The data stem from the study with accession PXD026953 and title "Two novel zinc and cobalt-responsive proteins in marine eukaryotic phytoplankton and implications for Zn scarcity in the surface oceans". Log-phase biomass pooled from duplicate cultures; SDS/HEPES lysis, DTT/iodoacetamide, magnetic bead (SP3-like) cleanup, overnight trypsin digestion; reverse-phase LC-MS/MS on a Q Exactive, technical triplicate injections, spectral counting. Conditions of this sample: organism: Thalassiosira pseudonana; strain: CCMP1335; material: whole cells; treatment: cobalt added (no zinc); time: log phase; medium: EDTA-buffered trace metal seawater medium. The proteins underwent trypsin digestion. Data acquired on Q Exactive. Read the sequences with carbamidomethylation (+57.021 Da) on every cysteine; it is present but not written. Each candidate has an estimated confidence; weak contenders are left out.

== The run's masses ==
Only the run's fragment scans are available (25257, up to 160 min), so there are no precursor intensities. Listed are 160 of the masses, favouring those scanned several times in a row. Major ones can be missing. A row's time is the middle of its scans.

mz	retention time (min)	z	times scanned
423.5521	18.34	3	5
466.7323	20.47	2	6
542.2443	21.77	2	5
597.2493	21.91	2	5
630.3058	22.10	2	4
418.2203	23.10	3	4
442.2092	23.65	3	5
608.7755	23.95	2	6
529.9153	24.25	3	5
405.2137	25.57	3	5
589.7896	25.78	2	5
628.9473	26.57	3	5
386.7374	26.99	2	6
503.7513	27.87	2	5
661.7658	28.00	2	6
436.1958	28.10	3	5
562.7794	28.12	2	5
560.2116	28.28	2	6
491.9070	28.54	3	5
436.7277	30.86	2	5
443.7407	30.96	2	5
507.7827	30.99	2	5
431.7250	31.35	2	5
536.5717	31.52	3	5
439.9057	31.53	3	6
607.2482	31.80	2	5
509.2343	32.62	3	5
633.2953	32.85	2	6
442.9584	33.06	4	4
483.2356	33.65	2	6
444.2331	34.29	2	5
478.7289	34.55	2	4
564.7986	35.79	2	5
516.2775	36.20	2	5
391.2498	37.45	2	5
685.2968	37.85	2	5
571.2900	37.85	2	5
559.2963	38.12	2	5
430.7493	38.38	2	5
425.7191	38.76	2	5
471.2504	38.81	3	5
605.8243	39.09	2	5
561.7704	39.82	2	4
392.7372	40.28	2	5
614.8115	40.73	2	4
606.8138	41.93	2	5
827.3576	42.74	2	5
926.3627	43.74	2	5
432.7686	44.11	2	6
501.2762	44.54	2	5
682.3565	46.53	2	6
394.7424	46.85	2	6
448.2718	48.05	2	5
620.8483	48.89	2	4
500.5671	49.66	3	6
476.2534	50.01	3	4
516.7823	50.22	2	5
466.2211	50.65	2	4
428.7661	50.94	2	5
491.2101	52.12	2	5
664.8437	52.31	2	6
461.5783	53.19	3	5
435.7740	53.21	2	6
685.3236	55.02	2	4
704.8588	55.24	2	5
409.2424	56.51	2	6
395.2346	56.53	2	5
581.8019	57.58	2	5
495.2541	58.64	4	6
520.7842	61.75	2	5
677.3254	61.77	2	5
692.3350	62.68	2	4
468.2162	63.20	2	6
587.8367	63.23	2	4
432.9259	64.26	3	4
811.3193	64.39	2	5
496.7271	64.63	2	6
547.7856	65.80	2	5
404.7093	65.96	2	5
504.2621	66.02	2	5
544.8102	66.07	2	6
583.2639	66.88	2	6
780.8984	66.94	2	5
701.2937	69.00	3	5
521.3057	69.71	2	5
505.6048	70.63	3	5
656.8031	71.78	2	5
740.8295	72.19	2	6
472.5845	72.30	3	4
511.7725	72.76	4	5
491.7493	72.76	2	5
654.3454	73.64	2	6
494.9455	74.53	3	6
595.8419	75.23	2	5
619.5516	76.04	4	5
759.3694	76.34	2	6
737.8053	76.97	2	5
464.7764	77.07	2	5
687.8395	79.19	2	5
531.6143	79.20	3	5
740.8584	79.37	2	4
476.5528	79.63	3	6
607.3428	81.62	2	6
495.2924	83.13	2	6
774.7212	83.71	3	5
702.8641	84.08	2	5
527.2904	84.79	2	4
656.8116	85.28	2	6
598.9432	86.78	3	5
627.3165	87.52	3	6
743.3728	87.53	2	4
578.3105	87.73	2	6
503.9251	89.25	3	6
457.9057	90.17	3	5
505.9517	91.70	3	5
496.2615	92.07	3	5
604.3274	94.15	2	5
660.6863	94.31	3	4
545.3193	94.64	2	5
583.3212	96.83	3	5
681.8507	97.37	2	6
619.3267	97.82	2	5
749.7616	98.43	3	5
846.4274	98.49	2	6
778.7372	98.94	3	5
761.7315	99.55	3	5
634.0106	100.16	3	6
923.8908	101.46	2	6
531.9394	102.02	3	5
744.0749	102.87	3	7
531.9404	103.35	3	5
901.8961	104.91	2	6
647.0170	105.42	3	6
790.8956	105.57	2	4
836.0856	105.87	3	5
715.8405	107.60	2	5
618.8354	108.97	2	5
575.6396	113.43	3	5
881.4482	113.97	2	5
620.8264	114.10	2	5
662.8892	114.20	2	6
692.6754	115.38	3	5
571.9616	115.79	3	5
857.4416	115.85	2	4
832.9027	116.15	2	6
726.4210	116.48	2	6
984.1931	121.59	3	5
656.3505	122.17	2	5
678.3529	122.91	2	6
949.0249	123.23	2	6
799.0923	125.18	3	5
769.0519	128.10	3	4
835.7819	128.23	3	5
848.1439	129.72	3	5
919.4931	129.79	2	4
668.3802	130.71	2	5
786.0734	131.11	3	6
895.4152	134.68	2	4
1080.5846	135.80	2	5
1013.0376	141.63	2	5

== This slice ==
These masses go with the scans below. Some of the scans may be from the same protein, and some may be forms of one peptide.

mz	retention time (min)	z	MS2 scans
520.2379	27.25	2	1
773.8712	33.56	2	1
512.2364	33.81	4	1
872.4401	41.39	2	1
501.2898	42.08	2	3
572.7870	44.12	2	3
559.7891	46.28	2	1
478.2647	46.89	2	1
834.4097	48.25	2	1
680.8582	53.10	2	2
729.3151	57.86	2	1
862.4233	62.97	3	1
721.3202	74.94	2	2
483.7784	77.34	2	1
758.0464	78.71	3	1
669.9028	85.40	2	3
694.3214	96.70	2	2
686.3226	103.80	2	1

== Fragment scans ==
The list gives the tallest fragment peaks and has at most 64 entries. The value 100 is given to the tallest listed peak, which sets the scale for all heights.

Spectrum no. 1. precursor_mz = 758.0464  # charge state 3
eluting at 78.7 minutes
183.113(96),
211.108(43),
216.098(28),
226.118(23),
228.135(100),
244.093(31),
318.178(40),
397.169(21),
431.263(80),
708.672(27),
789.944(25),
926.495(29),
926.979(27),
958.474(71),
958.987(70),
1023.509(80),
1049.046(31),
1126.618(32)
Possible identities:
  LNEGESM(ox)VNRPDLLQELGNK [fairly confident]
Protein: Uncharacterized protein (THAPS_6807, B5YMJ1, Thalassiosira pseudonana)
Matched peaks: 318.178 (y3) | 431.263 (y4) | 1126.618 (y10) | 228.135 (b2) | 211.108 (b2-NH3) | 397.169 (b4-NH3) | 216.098 (internal NE-CO) | 244.093 (internal NE)

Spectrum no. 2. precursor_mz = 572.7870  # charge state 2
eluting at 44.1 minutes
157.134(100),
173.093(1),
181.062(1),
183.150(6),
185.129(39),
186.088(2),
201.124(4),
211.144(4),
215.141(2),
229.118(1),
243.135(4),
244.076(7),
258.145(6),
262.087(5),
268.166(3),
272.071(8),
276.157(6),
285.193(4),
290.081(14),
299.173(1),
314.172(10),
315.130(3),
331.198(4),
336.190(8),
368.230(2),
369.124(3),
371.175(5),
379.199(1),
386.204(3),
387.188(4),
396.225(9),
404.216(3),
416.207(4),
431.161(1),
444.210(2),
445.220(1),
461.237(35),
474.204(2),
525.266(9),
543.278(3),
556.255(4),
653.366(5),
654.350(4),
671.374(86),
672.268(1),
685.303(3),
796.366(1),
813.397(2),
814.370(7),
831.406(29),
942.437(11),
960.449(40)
Possible identities:
  AIECPLGQEK [confident]
Protein: Uncharacterized protein (THAPSDRAFT_23818, B8C796, Thalassiosira pseudonana)
Matched peaks: 276.157 (y2) | 404.216 (y3) | 461.237 (y4) | 671.374 (y6) | 336.190 (y6(2+)) | 831.406 (y7) | 416.207 (y7(2+)) | 960.449 (y8) | 185.129 (b2) | 314.172 (b3) | 474.204 (b4) | 258.145 (y2-H2O) | 386.204 (y3-H2O) | 387.188 (y3-NH3) | 444.210 (y4-NH3) | 653.366 (y6-H2O) | 654.350 (y6-NH3) | 813.397 (y7-H2O) | 942.437 (y8-H2O) | 157.134 (a2) | 183.150 (internal PL-CO) | 186.088 (internal GQ) | 211.144 (internal PL) | 215.141 (internal IE-CO) | 243.135 (internal IE) | 262.087 (internal EC-CO) | 268.166 (internal PLG) | 272.071 (internal EC-H2O) | 290.081 (internal EC) | 299.173 (internal LGQ) | 315.130 (internal GQE) | 371.175 (internal CPL) | 396.225 (internal PLGQ) | 525.266 (internal PLGQE)

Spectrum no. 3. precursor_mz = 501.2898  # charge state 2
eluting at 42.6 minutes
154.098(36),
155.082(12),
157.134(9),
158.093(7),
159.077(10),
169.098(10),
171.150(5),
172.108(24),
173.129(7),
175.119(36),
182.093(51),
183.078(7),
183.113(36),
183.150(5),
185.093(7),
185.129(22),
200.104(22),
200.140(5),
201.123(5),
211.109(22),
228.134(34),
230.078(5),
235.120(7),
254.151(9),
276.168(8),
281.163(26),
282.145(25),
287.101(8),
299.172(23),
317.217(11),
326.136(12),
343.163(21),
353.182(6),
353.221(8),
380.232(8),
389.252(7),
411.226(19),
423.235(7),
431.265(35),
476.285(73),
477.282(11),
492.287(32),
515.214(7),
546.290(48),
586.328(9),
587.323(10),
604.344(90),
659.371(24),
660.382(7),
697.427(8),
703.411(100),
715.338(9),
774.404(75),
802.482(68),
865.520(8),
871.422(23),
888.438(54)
Possible identities:
  QAVVQSLTR [confident]
Protein: Uncharacterized protein (THAPSDRAFT_25136, B8LCK3, Thalassiosira pseudonana)
Matched peaks: 175.119 (y1) | 276.168 (y2) | 389.252 (y3) | 476.285 (y4) | 604.344 (y5) | 703.411 (y6) | 802.482 (y7) | 200.104 (b2) | 299.172 (b3) | 158.093 (y1-NH3) | 586.328 (y5-H2O) | 587.323 (y5-NH3) | 182.093 (b2-H2O) | 183.078 (b2-NH3) | 281.163 (b3-H2O) | 282.145 (b3-NH3) | 380.232 (b4-H2O) | 172.108 (a2) | 492.287 (precursor-H2O(2+)) | 173.129 (internal SL-CO) | 183.113 (internal SL-H2O) | 200.140 (internal VQ-CO) | 201.123 (internal SL) | 228.134 (internal VQ)

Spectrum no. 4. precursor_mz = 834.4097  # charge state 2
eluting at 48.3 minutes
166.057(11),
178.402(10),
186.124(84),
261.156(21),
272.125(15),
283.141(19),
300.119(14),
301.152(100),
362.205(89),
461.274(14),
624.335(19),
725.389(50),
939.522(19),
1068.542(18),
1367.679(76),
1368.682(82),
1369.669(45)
Possible identities:
  GKDPSDETITYVTNK [confident]
Protein: Limiting CO2-inducible protein B/C beta carbonyic anhydrase domain-containing protein (THAPSDRAFT_1093, B8BPY6, Thalassiosira pseudonana)
Matched peaks: 261.156 (y2) | 362.205 (y3) | 461.274 (y4) | 624.335 (y5) | 725.389 (y6) | 939.522 (y8) | 1068.542 (y9) | 1367.679 (y12) | 186.124 (b2) | 301.152 (b3) | 283.141 (b3-H2O) | 300.119 (internal DPS) | 1368.682 (y12 M+1)

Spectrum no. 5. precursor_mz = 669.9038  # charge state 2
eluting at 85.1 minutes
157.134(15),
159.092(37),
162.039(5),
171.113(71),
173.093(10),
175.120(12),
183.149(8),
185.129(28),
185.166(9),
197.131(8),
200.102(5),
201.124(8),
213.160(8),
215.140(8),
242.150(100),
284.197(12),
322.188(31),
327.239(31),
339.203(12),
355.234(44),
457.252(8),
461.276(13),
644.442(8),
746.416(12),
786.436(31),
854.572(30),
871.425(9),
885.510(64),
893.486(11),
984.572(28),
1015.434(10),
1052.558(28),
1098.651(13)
Possible identities:
  AVALVVDPIQSVK [confident]
Protein: 26S proteasome regulatory subunit (RPN11, B8C0D0, Thalassiosira pseudonana)
Matched peaks: 461.276 (y4) | 786.436 (y7) | 885.510 (y8) | 984.572 (y9) | 171.113 (b2) | 242.150 (b3) | 355.234 (b4) | 327.239 (a4) | 157.134 (internal AL-CO) | 185.129 (internal AL) | 185.166 (internal LV-CO) | 213.160 (internal LV) | 284.197 (internal VAL) | 339.203 (internal PIQ)

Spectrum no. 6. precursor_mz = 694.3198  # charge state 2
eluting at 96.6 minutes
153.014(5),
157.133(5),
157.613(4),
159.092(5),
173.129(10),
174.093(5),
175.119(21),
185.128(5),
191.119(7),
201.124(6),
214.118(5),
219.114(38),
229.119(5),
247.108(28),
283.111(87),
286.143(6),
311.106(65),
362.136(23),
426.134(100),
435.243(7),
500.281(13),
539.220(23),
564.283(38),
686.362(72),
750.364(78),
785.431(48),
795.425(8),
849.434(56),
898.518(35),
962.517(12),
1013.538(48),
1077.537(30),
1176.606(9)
Possible identities:
  M(ox)YDLVWEM(ox)LR [confident]
Protein: Limiting CO2-inducible protein B/C beta carbonyic anhydrase domain-containing protein (THAPSDRAFT_1093, B8BPY6, Thalassiosira pseudonana)
Matched peaks: 175.119 (y1) | 435.243 (y3) | 564.283 (y4) | 750.364 (y5) | 849.434 (y6) | 962.517 (y7) | 1077.537 (y8) | 311.106 (b2) | 426.134 (b3) | 539.220 (b4) | 500.281 (y4-CH4SO) | 686.362 (y5-CH4SO) | 785.431 (y6-CH4SO) | 898.518 (y7-CH4SO) | 1176.606 (y9-CH4SO) | 247.108 (b2-CH4SO) | 362.136 (b3-CH4SO) | 283.111 (a2) | 201.124 (internal DL-CO) | 229.119 (internal DL) | 159.092 (W immonium)

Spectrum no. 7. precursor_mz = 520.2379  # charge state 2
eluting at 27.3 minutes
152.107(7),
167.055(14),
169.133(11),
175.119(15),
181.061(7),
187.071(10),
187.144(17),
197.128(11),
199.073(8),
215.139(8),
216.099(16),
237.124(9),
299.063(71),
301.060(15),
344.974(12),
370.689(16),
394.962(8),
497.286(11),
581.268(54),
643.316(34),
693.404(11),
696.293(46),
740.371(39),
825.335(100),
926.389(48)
Possible identities:
  LTEDYNER [confident]
Protein: 26S proteasome regulatory subunit (RPN11, B8C0D0, Thalassiosira pseudonana)
Matched peaks: 175.119 (y1) | 581.268 (y4) | 696.293 (y5) | 825.335 (y6) | 926.389 (y7) | 215.139 (b2) | 197.128 (b2-H2O) | 187.144 (a2)

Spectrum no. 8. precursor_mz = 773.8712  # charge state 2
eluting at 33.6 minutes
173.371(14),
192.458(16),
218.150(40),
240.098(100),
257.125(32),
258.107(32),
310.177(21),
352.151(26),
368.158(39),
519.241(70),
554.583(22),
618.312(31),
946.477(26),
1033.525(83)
Possible identities:
  EQQQSASAVVADDAK [fairly confident]
Protein: Uncharacterized protein (THAPSDRAFT_11789, B8CFJ8, Thalassiosira pseudonana)
Matched peaks: 218.150 (y2) | 519.241 (y5) | 618.312 (y6) | 946.477 (y10) | 1033.525 (y11) | 258.107 (b2) | 240.098 (b2-H2O) | 368.158 (b3-H2O) | 257.125 (internal QQ)

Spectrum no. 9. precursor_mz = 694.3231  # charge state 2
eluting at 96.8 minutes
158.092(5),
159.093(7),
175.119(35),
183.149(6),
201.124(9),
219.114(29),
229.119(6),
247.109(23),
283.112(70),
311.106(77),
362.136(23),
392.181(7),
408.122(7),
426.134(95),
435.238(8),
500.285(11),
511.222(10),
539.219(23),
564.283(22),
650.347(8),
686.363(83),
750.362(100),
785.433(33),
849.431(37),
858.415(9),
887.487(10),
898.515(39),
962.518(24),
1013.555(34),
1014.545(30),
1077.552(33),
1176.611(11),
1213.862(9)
The same precursor as scan 6 and at about the same time. Recurring here: scan 6's b3, b4, y1, y3, y4, y5, y6 and y7.
Possible identities:
  M(ox)YDLVWEM(ox)LR [confident]
Protein: Limiting CO2-inducible protein B/C beta carbonyic anhydrase domain-containing protein (THAPSDRAFT_1093, B8BPY6, Thalassiosira pseudonana)
Matched peaks: 175.119 (y1) | 435.238 (y3) | 564.283 (y4) | 750.362 (y5) | 849.431 (y6) | 962.518 (y7) | 311.106 (b2) | 426.134 (b3) | 539.219 (b4) | 158.092 (y1-NH3) | 500.285 (y4-CH4SO) | 686.363 (y5-CH4SO) | 785.433 (y6-CH4SO) | 898.515 (y7-CH4SO) | 1176.611 (y9-CH4SO) | 247.109 (b2-CH4SO) | 362.136 (b3-CH4SO) | 408.122 (b3-H2O) | 283.112 (a2) | 511.222 (a4) | 201.124 (internal DL-CO) | 229.119 (internal DL) | 392.181 (internal YDL) | 159.093 (W immonium)

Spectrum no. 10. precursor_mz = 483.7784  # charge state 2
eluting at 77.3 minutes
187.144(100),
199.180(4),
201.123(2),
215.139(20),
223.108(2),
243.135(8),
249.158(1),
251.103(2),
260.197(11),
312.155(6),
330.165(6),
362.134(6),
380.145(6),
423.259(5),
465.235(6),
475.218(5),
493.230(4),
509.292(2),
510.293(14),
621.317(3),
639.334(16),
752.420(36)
Possible identities:
  TLIESYLK [confident]
Protein: Thioredoxin domain-containing protein (THAPSDRAFT_37338, B8CCS4, Thalassiosira pseudonana)
Matched peaks: 260.197 (y2) | 423.259 (y3) | 510.293 (y4) | 639.334 (y5) | 752.420 (y6) | 215.139 (b2) | 187.144 (a2) | 223.108 (internal SY-CO) | 243.135 (internal IE) | 251.103 (internal SY) | 312.155 (internal IES-H2O) | 330.165 (internal IES) | 362.134 (internal ESY-H2O) | 380.145 (internal ESY) | 493.230 (internal IESY)

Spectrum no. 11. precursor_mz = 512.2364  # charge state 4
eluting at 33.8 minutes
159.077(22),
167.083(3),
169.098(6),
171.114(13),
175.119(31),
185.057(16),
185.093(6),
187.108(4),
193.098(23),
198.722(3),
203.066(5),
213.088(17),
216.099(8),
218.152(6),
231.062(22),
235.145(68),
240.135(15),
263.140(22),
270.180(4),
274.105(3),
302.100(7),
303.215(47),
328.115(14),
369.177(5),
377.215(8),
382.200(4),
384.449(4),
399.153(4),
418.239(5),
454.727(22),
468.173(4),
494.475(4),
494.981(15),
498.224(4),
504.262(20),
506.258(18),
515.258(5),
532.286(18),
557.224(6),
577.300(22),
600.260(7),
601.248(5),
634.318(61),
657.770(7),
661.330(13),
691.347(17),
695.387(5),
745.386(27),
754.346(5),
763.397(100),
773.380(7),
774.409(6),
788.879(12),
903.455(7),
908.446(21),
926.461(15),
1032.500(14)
Possible identities:
  APDDASAEEKEELENDKR [confident]
Protein: Uncharacterized protein (THAPSDRAFT_23818, B8C796, Thalassiosira pseudonana)
Matched peaks: 175.119 (y1) | 303.215 (y2) | 418.239 (y3) | 532.286 (y4) | 661.330 (y5) | 774.409 (y6) | 903.455 (y7) | 1032.500 (y8) | 788.879 (y13(2+)) | 169.098 (b2) | 399.153 (b4) | 557.224 (b6) | 515.258 (y4-NH3) | 274.105 (internal DAS) | 302.100 (internal DDA) | 328.115 (internal PDD)

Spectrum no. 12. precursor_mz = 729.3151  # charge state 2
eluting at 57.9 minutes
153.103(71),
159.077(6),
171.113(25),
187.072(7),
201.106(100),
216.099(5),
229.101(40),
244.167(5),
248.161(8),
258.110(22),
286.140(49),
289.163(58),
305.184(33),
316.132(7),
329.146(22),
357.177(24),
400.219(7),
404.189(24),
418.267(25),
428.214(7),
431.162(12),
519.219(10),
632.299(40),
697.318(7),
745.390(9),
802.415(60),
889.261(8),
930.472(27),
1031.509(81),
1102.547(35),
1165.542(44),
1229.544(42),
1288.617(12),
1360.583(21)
Possible identities:
  PMSDEDM(ox)AFIGTK [confident]
Protein: Limiting CO2-inducible protein B/C beta carbonyic anhydrase domain-containing protein (THAPSDRAFT_1093, B8BPY6, Thalassiosira pseudonana)
Matched peaks: 248.161 (y2) | 305.184 (y3) | 418.267 (y4) | 1229.544 (y11) | 1360.583 (y12) | 229.101 (b2) | 316.132 (b3) | 431.162 (b4) | 1165.542 (y11-CH4SO) | 201.106 (a2) | 697.318 (precursor-CH4SO(2+))

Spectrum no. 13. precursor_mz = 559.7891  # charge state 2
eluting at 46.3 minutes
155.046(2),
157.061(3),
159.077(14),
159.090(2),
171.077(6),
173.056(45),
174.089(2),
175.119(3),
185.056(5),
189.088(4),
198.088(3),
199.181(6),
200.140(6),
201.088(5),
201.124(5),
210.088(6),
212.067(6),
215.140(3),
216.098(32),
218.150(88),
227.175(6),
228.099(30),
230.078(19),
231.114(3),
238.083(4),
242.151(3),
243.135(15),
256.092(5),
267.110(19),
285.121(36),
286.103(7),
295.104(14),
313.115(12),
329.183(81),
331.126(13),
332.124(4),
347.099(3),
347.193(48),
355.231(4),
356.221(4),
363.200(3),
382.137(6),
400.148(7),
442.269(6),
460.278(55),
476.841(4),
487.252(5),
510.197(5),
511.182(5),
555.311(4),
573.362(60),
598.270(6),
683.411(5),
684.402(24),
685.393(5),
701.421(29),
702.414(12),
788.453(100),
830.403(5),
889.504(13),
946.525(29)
Possible identities:
  GDGTSQLLEAK [confident]
Protein: CENP-V/GFA domain-containing protein (THAPSDRAFT_4783, B8C0A2, Thalassiosira pseudonana)
Matched peaks: 218.150 (y2) | 347.193 (y3) | 460.278 (y4) | 573.362 (y5) | 701.421 (y6) | 788.453 (y7) | 889.504 (y8) | 946.525 (y9) | 173.056 (b2) | 230.078 (b3) | 331.126 (b4) | 200.140 (y2-H2O) | 201.124 (y2-NH3) | 329.183 (y3-H2O) | 442.269 (y4-H2O) | 683.411 (y6-H2O) | 155.046 (b2-H2O) | 212.067 (b3-H2O) | 313.115 (b4-H2O) | 400.148 (b5-H2O) | 159.077 (internal GT) | 171.077 (internal TS-H2O) | 189.088 (internal TS) | 198.088 (internal SQ-H2O) | 199.181 (internal LL-CO) | 201.088 (internal EA) | 215.140 (internal LE-CO) | 216.098 (internal SQ) | 227.175 (internal LL) | 242.151 (internal QL) | 243.135 (internal LE) | 356.221 (internal LLE)

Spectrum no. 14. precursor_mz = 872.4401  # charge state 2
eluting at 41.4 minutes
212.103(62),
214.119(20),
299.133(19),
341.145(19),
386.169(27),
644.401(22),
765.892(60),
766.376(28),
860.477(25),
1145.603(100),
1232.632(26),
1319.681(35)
Possible identities:
  VNPNSSPSTDTPTTVVK [fairly confident]
Protein: Ras-related protein (THAPSDRAFT_263012, B8C4I0, Thalassiosira pseudonana)
Matched peaks: 644.401 (y6) | 860.477 (y8) | 1145.603 (y11) | 1232.632 (y12) | 1319.681 (y13) | 765.892 (y15(2+)) | 214.119 (b2) | 212.103 (internal NP) | 386.169 (internal PNSS)

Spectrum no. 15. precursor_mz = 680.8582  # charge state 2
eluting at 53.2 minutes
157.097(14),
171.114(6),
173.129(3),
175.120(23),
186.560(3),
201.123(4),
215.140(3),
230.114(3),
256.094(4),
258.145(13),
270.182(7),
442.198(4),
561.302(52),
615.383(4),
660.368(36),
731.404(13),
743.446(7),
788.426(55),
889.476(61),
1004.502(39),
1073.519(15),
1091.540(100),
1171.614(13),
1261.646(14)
Possible identities:
  VGISDTGAVGTVER [confident]
Protein: Limiting CO2-inducible protein B/C beta carbonyic anhydrase domain-containing protein (THAPSDRAFT_1093, B8BPY6, Thalassiosira pseudonana)
Matched peaks: 175.120 (y1) | 561.302 (y5) | 660.368 (y6) | 731.404 (y7) | 788.426 (y8) | 889.476 (y9) | 1004.502 (y10) | 1091.540 (y11) | 1261.646 (y13) | 157.097 (b2) | 270.182 (b3) | 1073.519 (y11-H2O) | 171.114 (internal GI) | 173.129 (internal IS-CO) | 201.123 (internal IS) | 230.114 (internal TGA) | 258.145 (internal GIS)

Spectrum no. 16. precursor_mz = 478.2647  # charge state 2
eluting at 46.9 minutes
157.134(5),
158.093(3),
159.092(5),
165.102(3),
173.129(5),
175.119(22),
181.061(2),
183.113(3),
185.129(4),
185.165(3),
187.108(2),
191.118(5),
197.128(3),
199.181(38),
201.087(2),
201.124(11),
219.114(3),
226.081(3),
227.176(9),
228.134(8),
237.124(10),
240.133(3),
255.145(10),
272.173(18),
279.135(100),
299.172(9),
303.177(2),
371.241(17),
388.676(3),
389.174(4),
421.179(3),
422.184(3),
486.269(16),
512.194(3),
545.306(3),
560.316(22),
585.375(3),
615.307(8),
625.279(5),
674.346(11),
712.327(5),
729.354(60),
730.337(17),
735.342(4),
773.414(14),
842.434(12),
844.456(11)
Possible identities:
  LLNEDVPR [confident]
Protein: Ras-related protein (THAPSDRAFT_263012, B8C4I0, Thalassiosira pseudonana)
Matched peaks: 175.119 (y1) | 272.173 (y2) | 371.241 (y3) | 486.269 (y4) | 615.307 (y5) | 729.354 (y6) | 842.434 (y7) | 227.176 (b2) | 158.093 (y1-NH3) | 255.145 (y2-NH3) | 712.327 (y6-NH3) | 199.181 (a2) | 197.128 (internal VP) | 228.134 (internal LN)

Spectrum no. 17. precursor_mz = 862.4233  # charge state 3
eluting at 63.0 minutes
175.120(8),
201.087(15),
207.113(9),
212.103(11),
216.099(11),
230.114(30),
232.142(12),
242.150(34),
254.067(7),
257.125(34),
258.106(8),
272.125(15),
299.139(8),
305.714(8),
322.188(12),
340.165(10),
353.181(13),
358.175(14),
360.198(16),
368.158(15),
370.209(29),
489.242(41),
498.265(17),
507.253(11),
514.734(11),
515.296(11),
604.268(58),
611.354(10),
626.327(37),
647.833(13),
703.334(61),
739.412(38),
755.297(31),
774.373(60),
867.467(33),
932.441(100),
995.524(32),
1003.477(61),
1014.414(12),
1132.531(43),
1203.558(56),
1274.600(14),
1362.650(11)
Possible identities:
  LQQQQLQQTQSAAEAASAVDEQGR [confident]
Protein: Uncharacterized protein (THAPSDRAFT_9419, B8CB99, Thalassiosira pseudonana)
Matched peaks: 175.120 (y1) | 232.142 (y2) | 360.198 (y3) | 489.242 (y4) | 604.268 (y5) | 703.334 (y6) | 774.373 (y7) | 932.441 (y9) | 1003.477 (y10) | 1132.531 (y11) | 1203.558 (y12) | 1274.600 (y13) | 242.150 (b2) | 370.209 (b3) | 498.265 (b4) | 626.327 (b5) | 739.412 (b6) | 867.467 (b7) | 995.524 (b8) | 353.181 (b3-NH3) | 201.087 (internal AE) | 212.103 (internal QT-H2O) | 216.099 (internal QS) | 230.114 (internal QT) | 257.125 (internal QQ) | 258.106 (internal EQ) | 272.125 (internal AAE) | 358.175 (internal QQT)

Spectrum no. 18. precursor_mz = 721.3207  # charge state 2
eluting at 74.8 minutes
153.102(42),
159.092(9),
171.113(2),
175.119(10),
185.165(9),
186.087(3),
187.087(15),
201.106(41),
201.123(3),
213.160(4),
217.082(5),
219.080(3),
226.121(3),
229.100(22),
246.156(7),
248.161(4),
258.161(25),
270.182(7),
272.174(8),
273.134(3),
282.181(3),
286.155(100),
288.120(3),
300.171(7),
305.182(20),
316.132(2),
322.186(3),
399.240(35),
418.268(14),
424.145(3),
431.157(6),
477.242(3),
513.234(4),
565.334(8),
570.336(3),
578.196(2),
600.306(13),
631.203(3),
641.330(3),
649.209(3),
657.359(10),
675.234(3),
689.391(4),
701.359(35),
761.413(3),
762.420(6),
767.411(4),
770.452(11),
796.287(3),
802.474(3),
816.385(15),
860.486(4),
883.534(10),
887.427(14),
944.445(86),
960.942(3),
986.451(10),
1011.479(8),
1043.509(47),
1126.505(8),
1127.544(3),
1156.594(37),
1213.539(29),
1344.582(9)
Relative to scan 12, the neutral mass is about 15.99 Da lighter. Recurring here: scan 12's b2, b3, b4, y2, y3 and y4. Moved by the same mass: that scan's y11 to 1213.539, y12 to 1344.582.
Possible identities:
  PMSDEDMAFIGTK [confident]
Protein: Limiting CO2-inducible protein B/C beta carbonyic anhydrase domain-containing protein (THAPSDRAFT_1093, B8BPY6, Thalassiosira pseudonana)
Matched peaks: 248.161 (y2) | 305.182 (y3) | 418.268 (y4) | 565.334 (y5) | 767.411 (y7) | 1011.479 (y9) | 1126.505 (y10) | 1213.539 (y11) | 1344.582 (y12) | 229.100 (b2) | 316.132 (b3) | 431.157 (b4) | 675.234 (b6) | 201.106 (a2)

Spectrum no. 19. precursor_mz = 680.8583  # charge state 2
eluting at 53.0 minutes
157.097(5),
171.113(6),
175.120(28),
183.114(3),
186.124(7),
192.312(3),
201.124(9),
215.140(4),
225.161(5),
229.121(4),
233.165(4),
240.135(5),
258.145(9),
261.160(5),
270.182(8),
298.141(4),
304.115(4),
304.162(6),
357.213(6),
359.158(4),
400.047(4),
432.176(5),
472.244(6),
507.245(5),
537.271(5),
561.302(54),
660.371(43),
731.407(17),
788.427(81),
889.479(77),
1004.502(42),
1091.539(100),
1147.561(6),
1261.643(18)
Same precursor as scan 15 and at about the same time. Recurring here: scan 15's y5, y6, y7, y8, y9, y10, y11 and y13.
Possible identities:
  VGISDTGAVGTVER [confident]
Protein: Limiting CO2-inducible protein B/C beta carbonyic anhydrase domain-containing protein (THAPSDRAFT_1093, B8BPY6, Thalassiosira pseudonana)
Matched peaks: 175.120 (y1) | 304.162 (y2) | 561.302 (y5) | 660.371 (y6) | 731.407 (y7) | 788.427 (y8) | 889.479 (y9) | 1004.502 (y10) | 1091.539 (y11) | 1261.643 (y13) | 157.097 (b2) | 270.182 (b3) | 357.213 (b4) | 472.244 (b5) | 537.271 (y11-H2O(2+)) | 171.113 (internal GI) | 183.114 (internal IS-H2O) | 201.124 (internal IS) | 229.121 (internal VE) | 240.135 (internal GIS-H2O) | 258.145 (internal GIS) | 304.115 (internal SDT)

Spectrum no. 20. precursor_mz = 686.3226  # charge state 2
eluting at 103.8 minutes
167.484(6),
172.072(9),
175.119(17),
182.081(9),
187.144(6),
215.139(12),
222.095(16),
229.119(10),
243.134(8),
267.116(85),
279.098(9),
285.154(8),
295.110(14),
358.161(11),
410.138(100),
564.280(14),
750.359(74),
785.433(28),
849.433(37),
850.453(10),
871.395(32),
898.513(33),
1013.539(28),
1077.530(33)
Relative to scan 6, this peptide measures about 15.99 Da lighter. Shared peaks include scan 6's y1, y4, y5, y6 and y8. Shifted by that mass: scan 6's b2 to 295.110, b3 to 410.138.
Possible identities:
  MYDLVWEM(ox)LR [confident]
Protein: Limiting CO2-inducible protein B/C beta carbonyic anhydrase domain-containing protein (THAPSDRAFT_1093, B8BPY6, Thalassiosira pseudonana)
Matched peaks: 175.119 (y1) | 564.280 (y4) | 750.359 (y5) | 849.433 (y6) | 1077.530 (y8) | 295.110 (b2) | 410.138 (b3) | 785.433 (y6-CH4SO) | 898.513 (y7-CH4SO) | 1013.539 (y8-CH4SO) | 267.116 (a2) | 229.119 (internal DL) | 279.098 (internal YD)

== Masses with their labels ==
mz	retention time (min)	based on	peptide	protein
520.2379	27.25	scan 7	LTEDYNER	RPN11
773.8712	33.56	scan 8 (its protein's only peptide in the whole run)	EQQQSASAVVADDAK	Uncharacterized protein (B8CFJ8) (rests on one peptide)
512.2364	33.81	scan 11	APDDASAEEKEELENDKR	Uncharacterized protein (B8C796)
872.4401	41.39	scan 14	VNPNSSPSTDTPTTVVK	Ras-related protein (B8C4I0)
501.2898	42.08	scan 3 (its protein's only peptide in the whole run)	QAVVQSLTR	Uncharacterized protein (B8LCK3) (rests on one peptide)
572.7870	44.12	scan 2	AIECPLGQEK	Uncharacterized protein (B8C796)
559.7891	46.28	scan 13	GDGTSQLLEAK	CENP-V/GFA domain-containing protein (B8C0A2)
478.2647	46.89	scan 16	LLNEDVPR	Ras-related protein (B8C4I0)
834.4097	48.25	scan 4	GKDPSDETITYVTNK	Limiting CO2-inducible protein B/C beta carbonyic anhydrase domain-containing protein (B8BPY6)
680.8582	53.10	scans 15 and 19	VGISDTGAVGTVER	Limiting CO2-inducible protein B/C beta carbonyic anhydrase domain-containing protein (B8BPY6)
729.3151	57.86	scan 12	PMSDEDM(ox)AFIGTK	Limiting CO2-inducible protein B/C beta carbonyic anhydrase domain-containing protein (B8BPY6)
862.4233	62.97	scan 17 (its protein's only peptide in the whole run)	LQQQQLQQTQSAAEAASAVDEQGR	Uncharacterized protein (B8CB99) (rests on one peptide)
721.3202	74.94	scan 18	PMSDEDMAFIGTK	Limiting CO2-inducible protein B/C beta carbonyic anhydrase domain-containing protein (B8BPY6)
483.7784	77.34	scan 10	TLIESYLK	Thioredoxin domain-containing protein (B8CCS4)
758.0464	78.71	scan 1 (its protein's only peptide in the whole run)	LNEGESM(ox)VNRPDLLQELGNK	Uncharacterized protein (B5YMJ1) (rests on one peptide)
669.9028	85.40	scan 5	AVALVVDPIQSVK	RPN11
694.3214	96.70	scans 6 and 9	M(ox)YDLVWEM(ox)LR	Limiting CO2-inducible protein B/C beta carbonyic anhydrase domain-containing protein (B8BPY6)
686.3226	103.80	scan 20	MYDLVWEM(ox)LR	Limiting CO2-inducible protein B/C beta carbonyic anhydrase domain-containing protein (B8BPY6)

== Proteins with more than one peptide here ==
- Scans 2 and 11: 2 peptides of Uncharacterized protein (THAPSDRAFT_23818, B8C796, Thalassiosira pseudonana). These scans cover residues 198-215 and 289-298 of its 378 residues.
- Scans 4, 6, 9, 12, 15, 18, 19 and 20: 4 peptides of Limiting CO2-inducible protein B/C beta carbonyic anhydrase domain-containing protein (THAPSDRAFT_1093, B8BPY6, Thalassiosira pseudonana). These scans cover residues 192-205, 229-241 and 261-285 of its 850 residues.
- Scans 5 and 7: 2 peptides of 26S proteasome regulatory subunit (RPN11, B8C0D0, Thalassiosira pseudonana). These scans cover residues 141-153 and 252-259 of its 310 residues.
- Scans 14 and 16: 2 peptides of Ras-related protein (THAPSDRAFT_263012, B8C4I0, Thalassiosira pseudonana). These scans cover residues 404-420 and 531-538 of its 604 residues.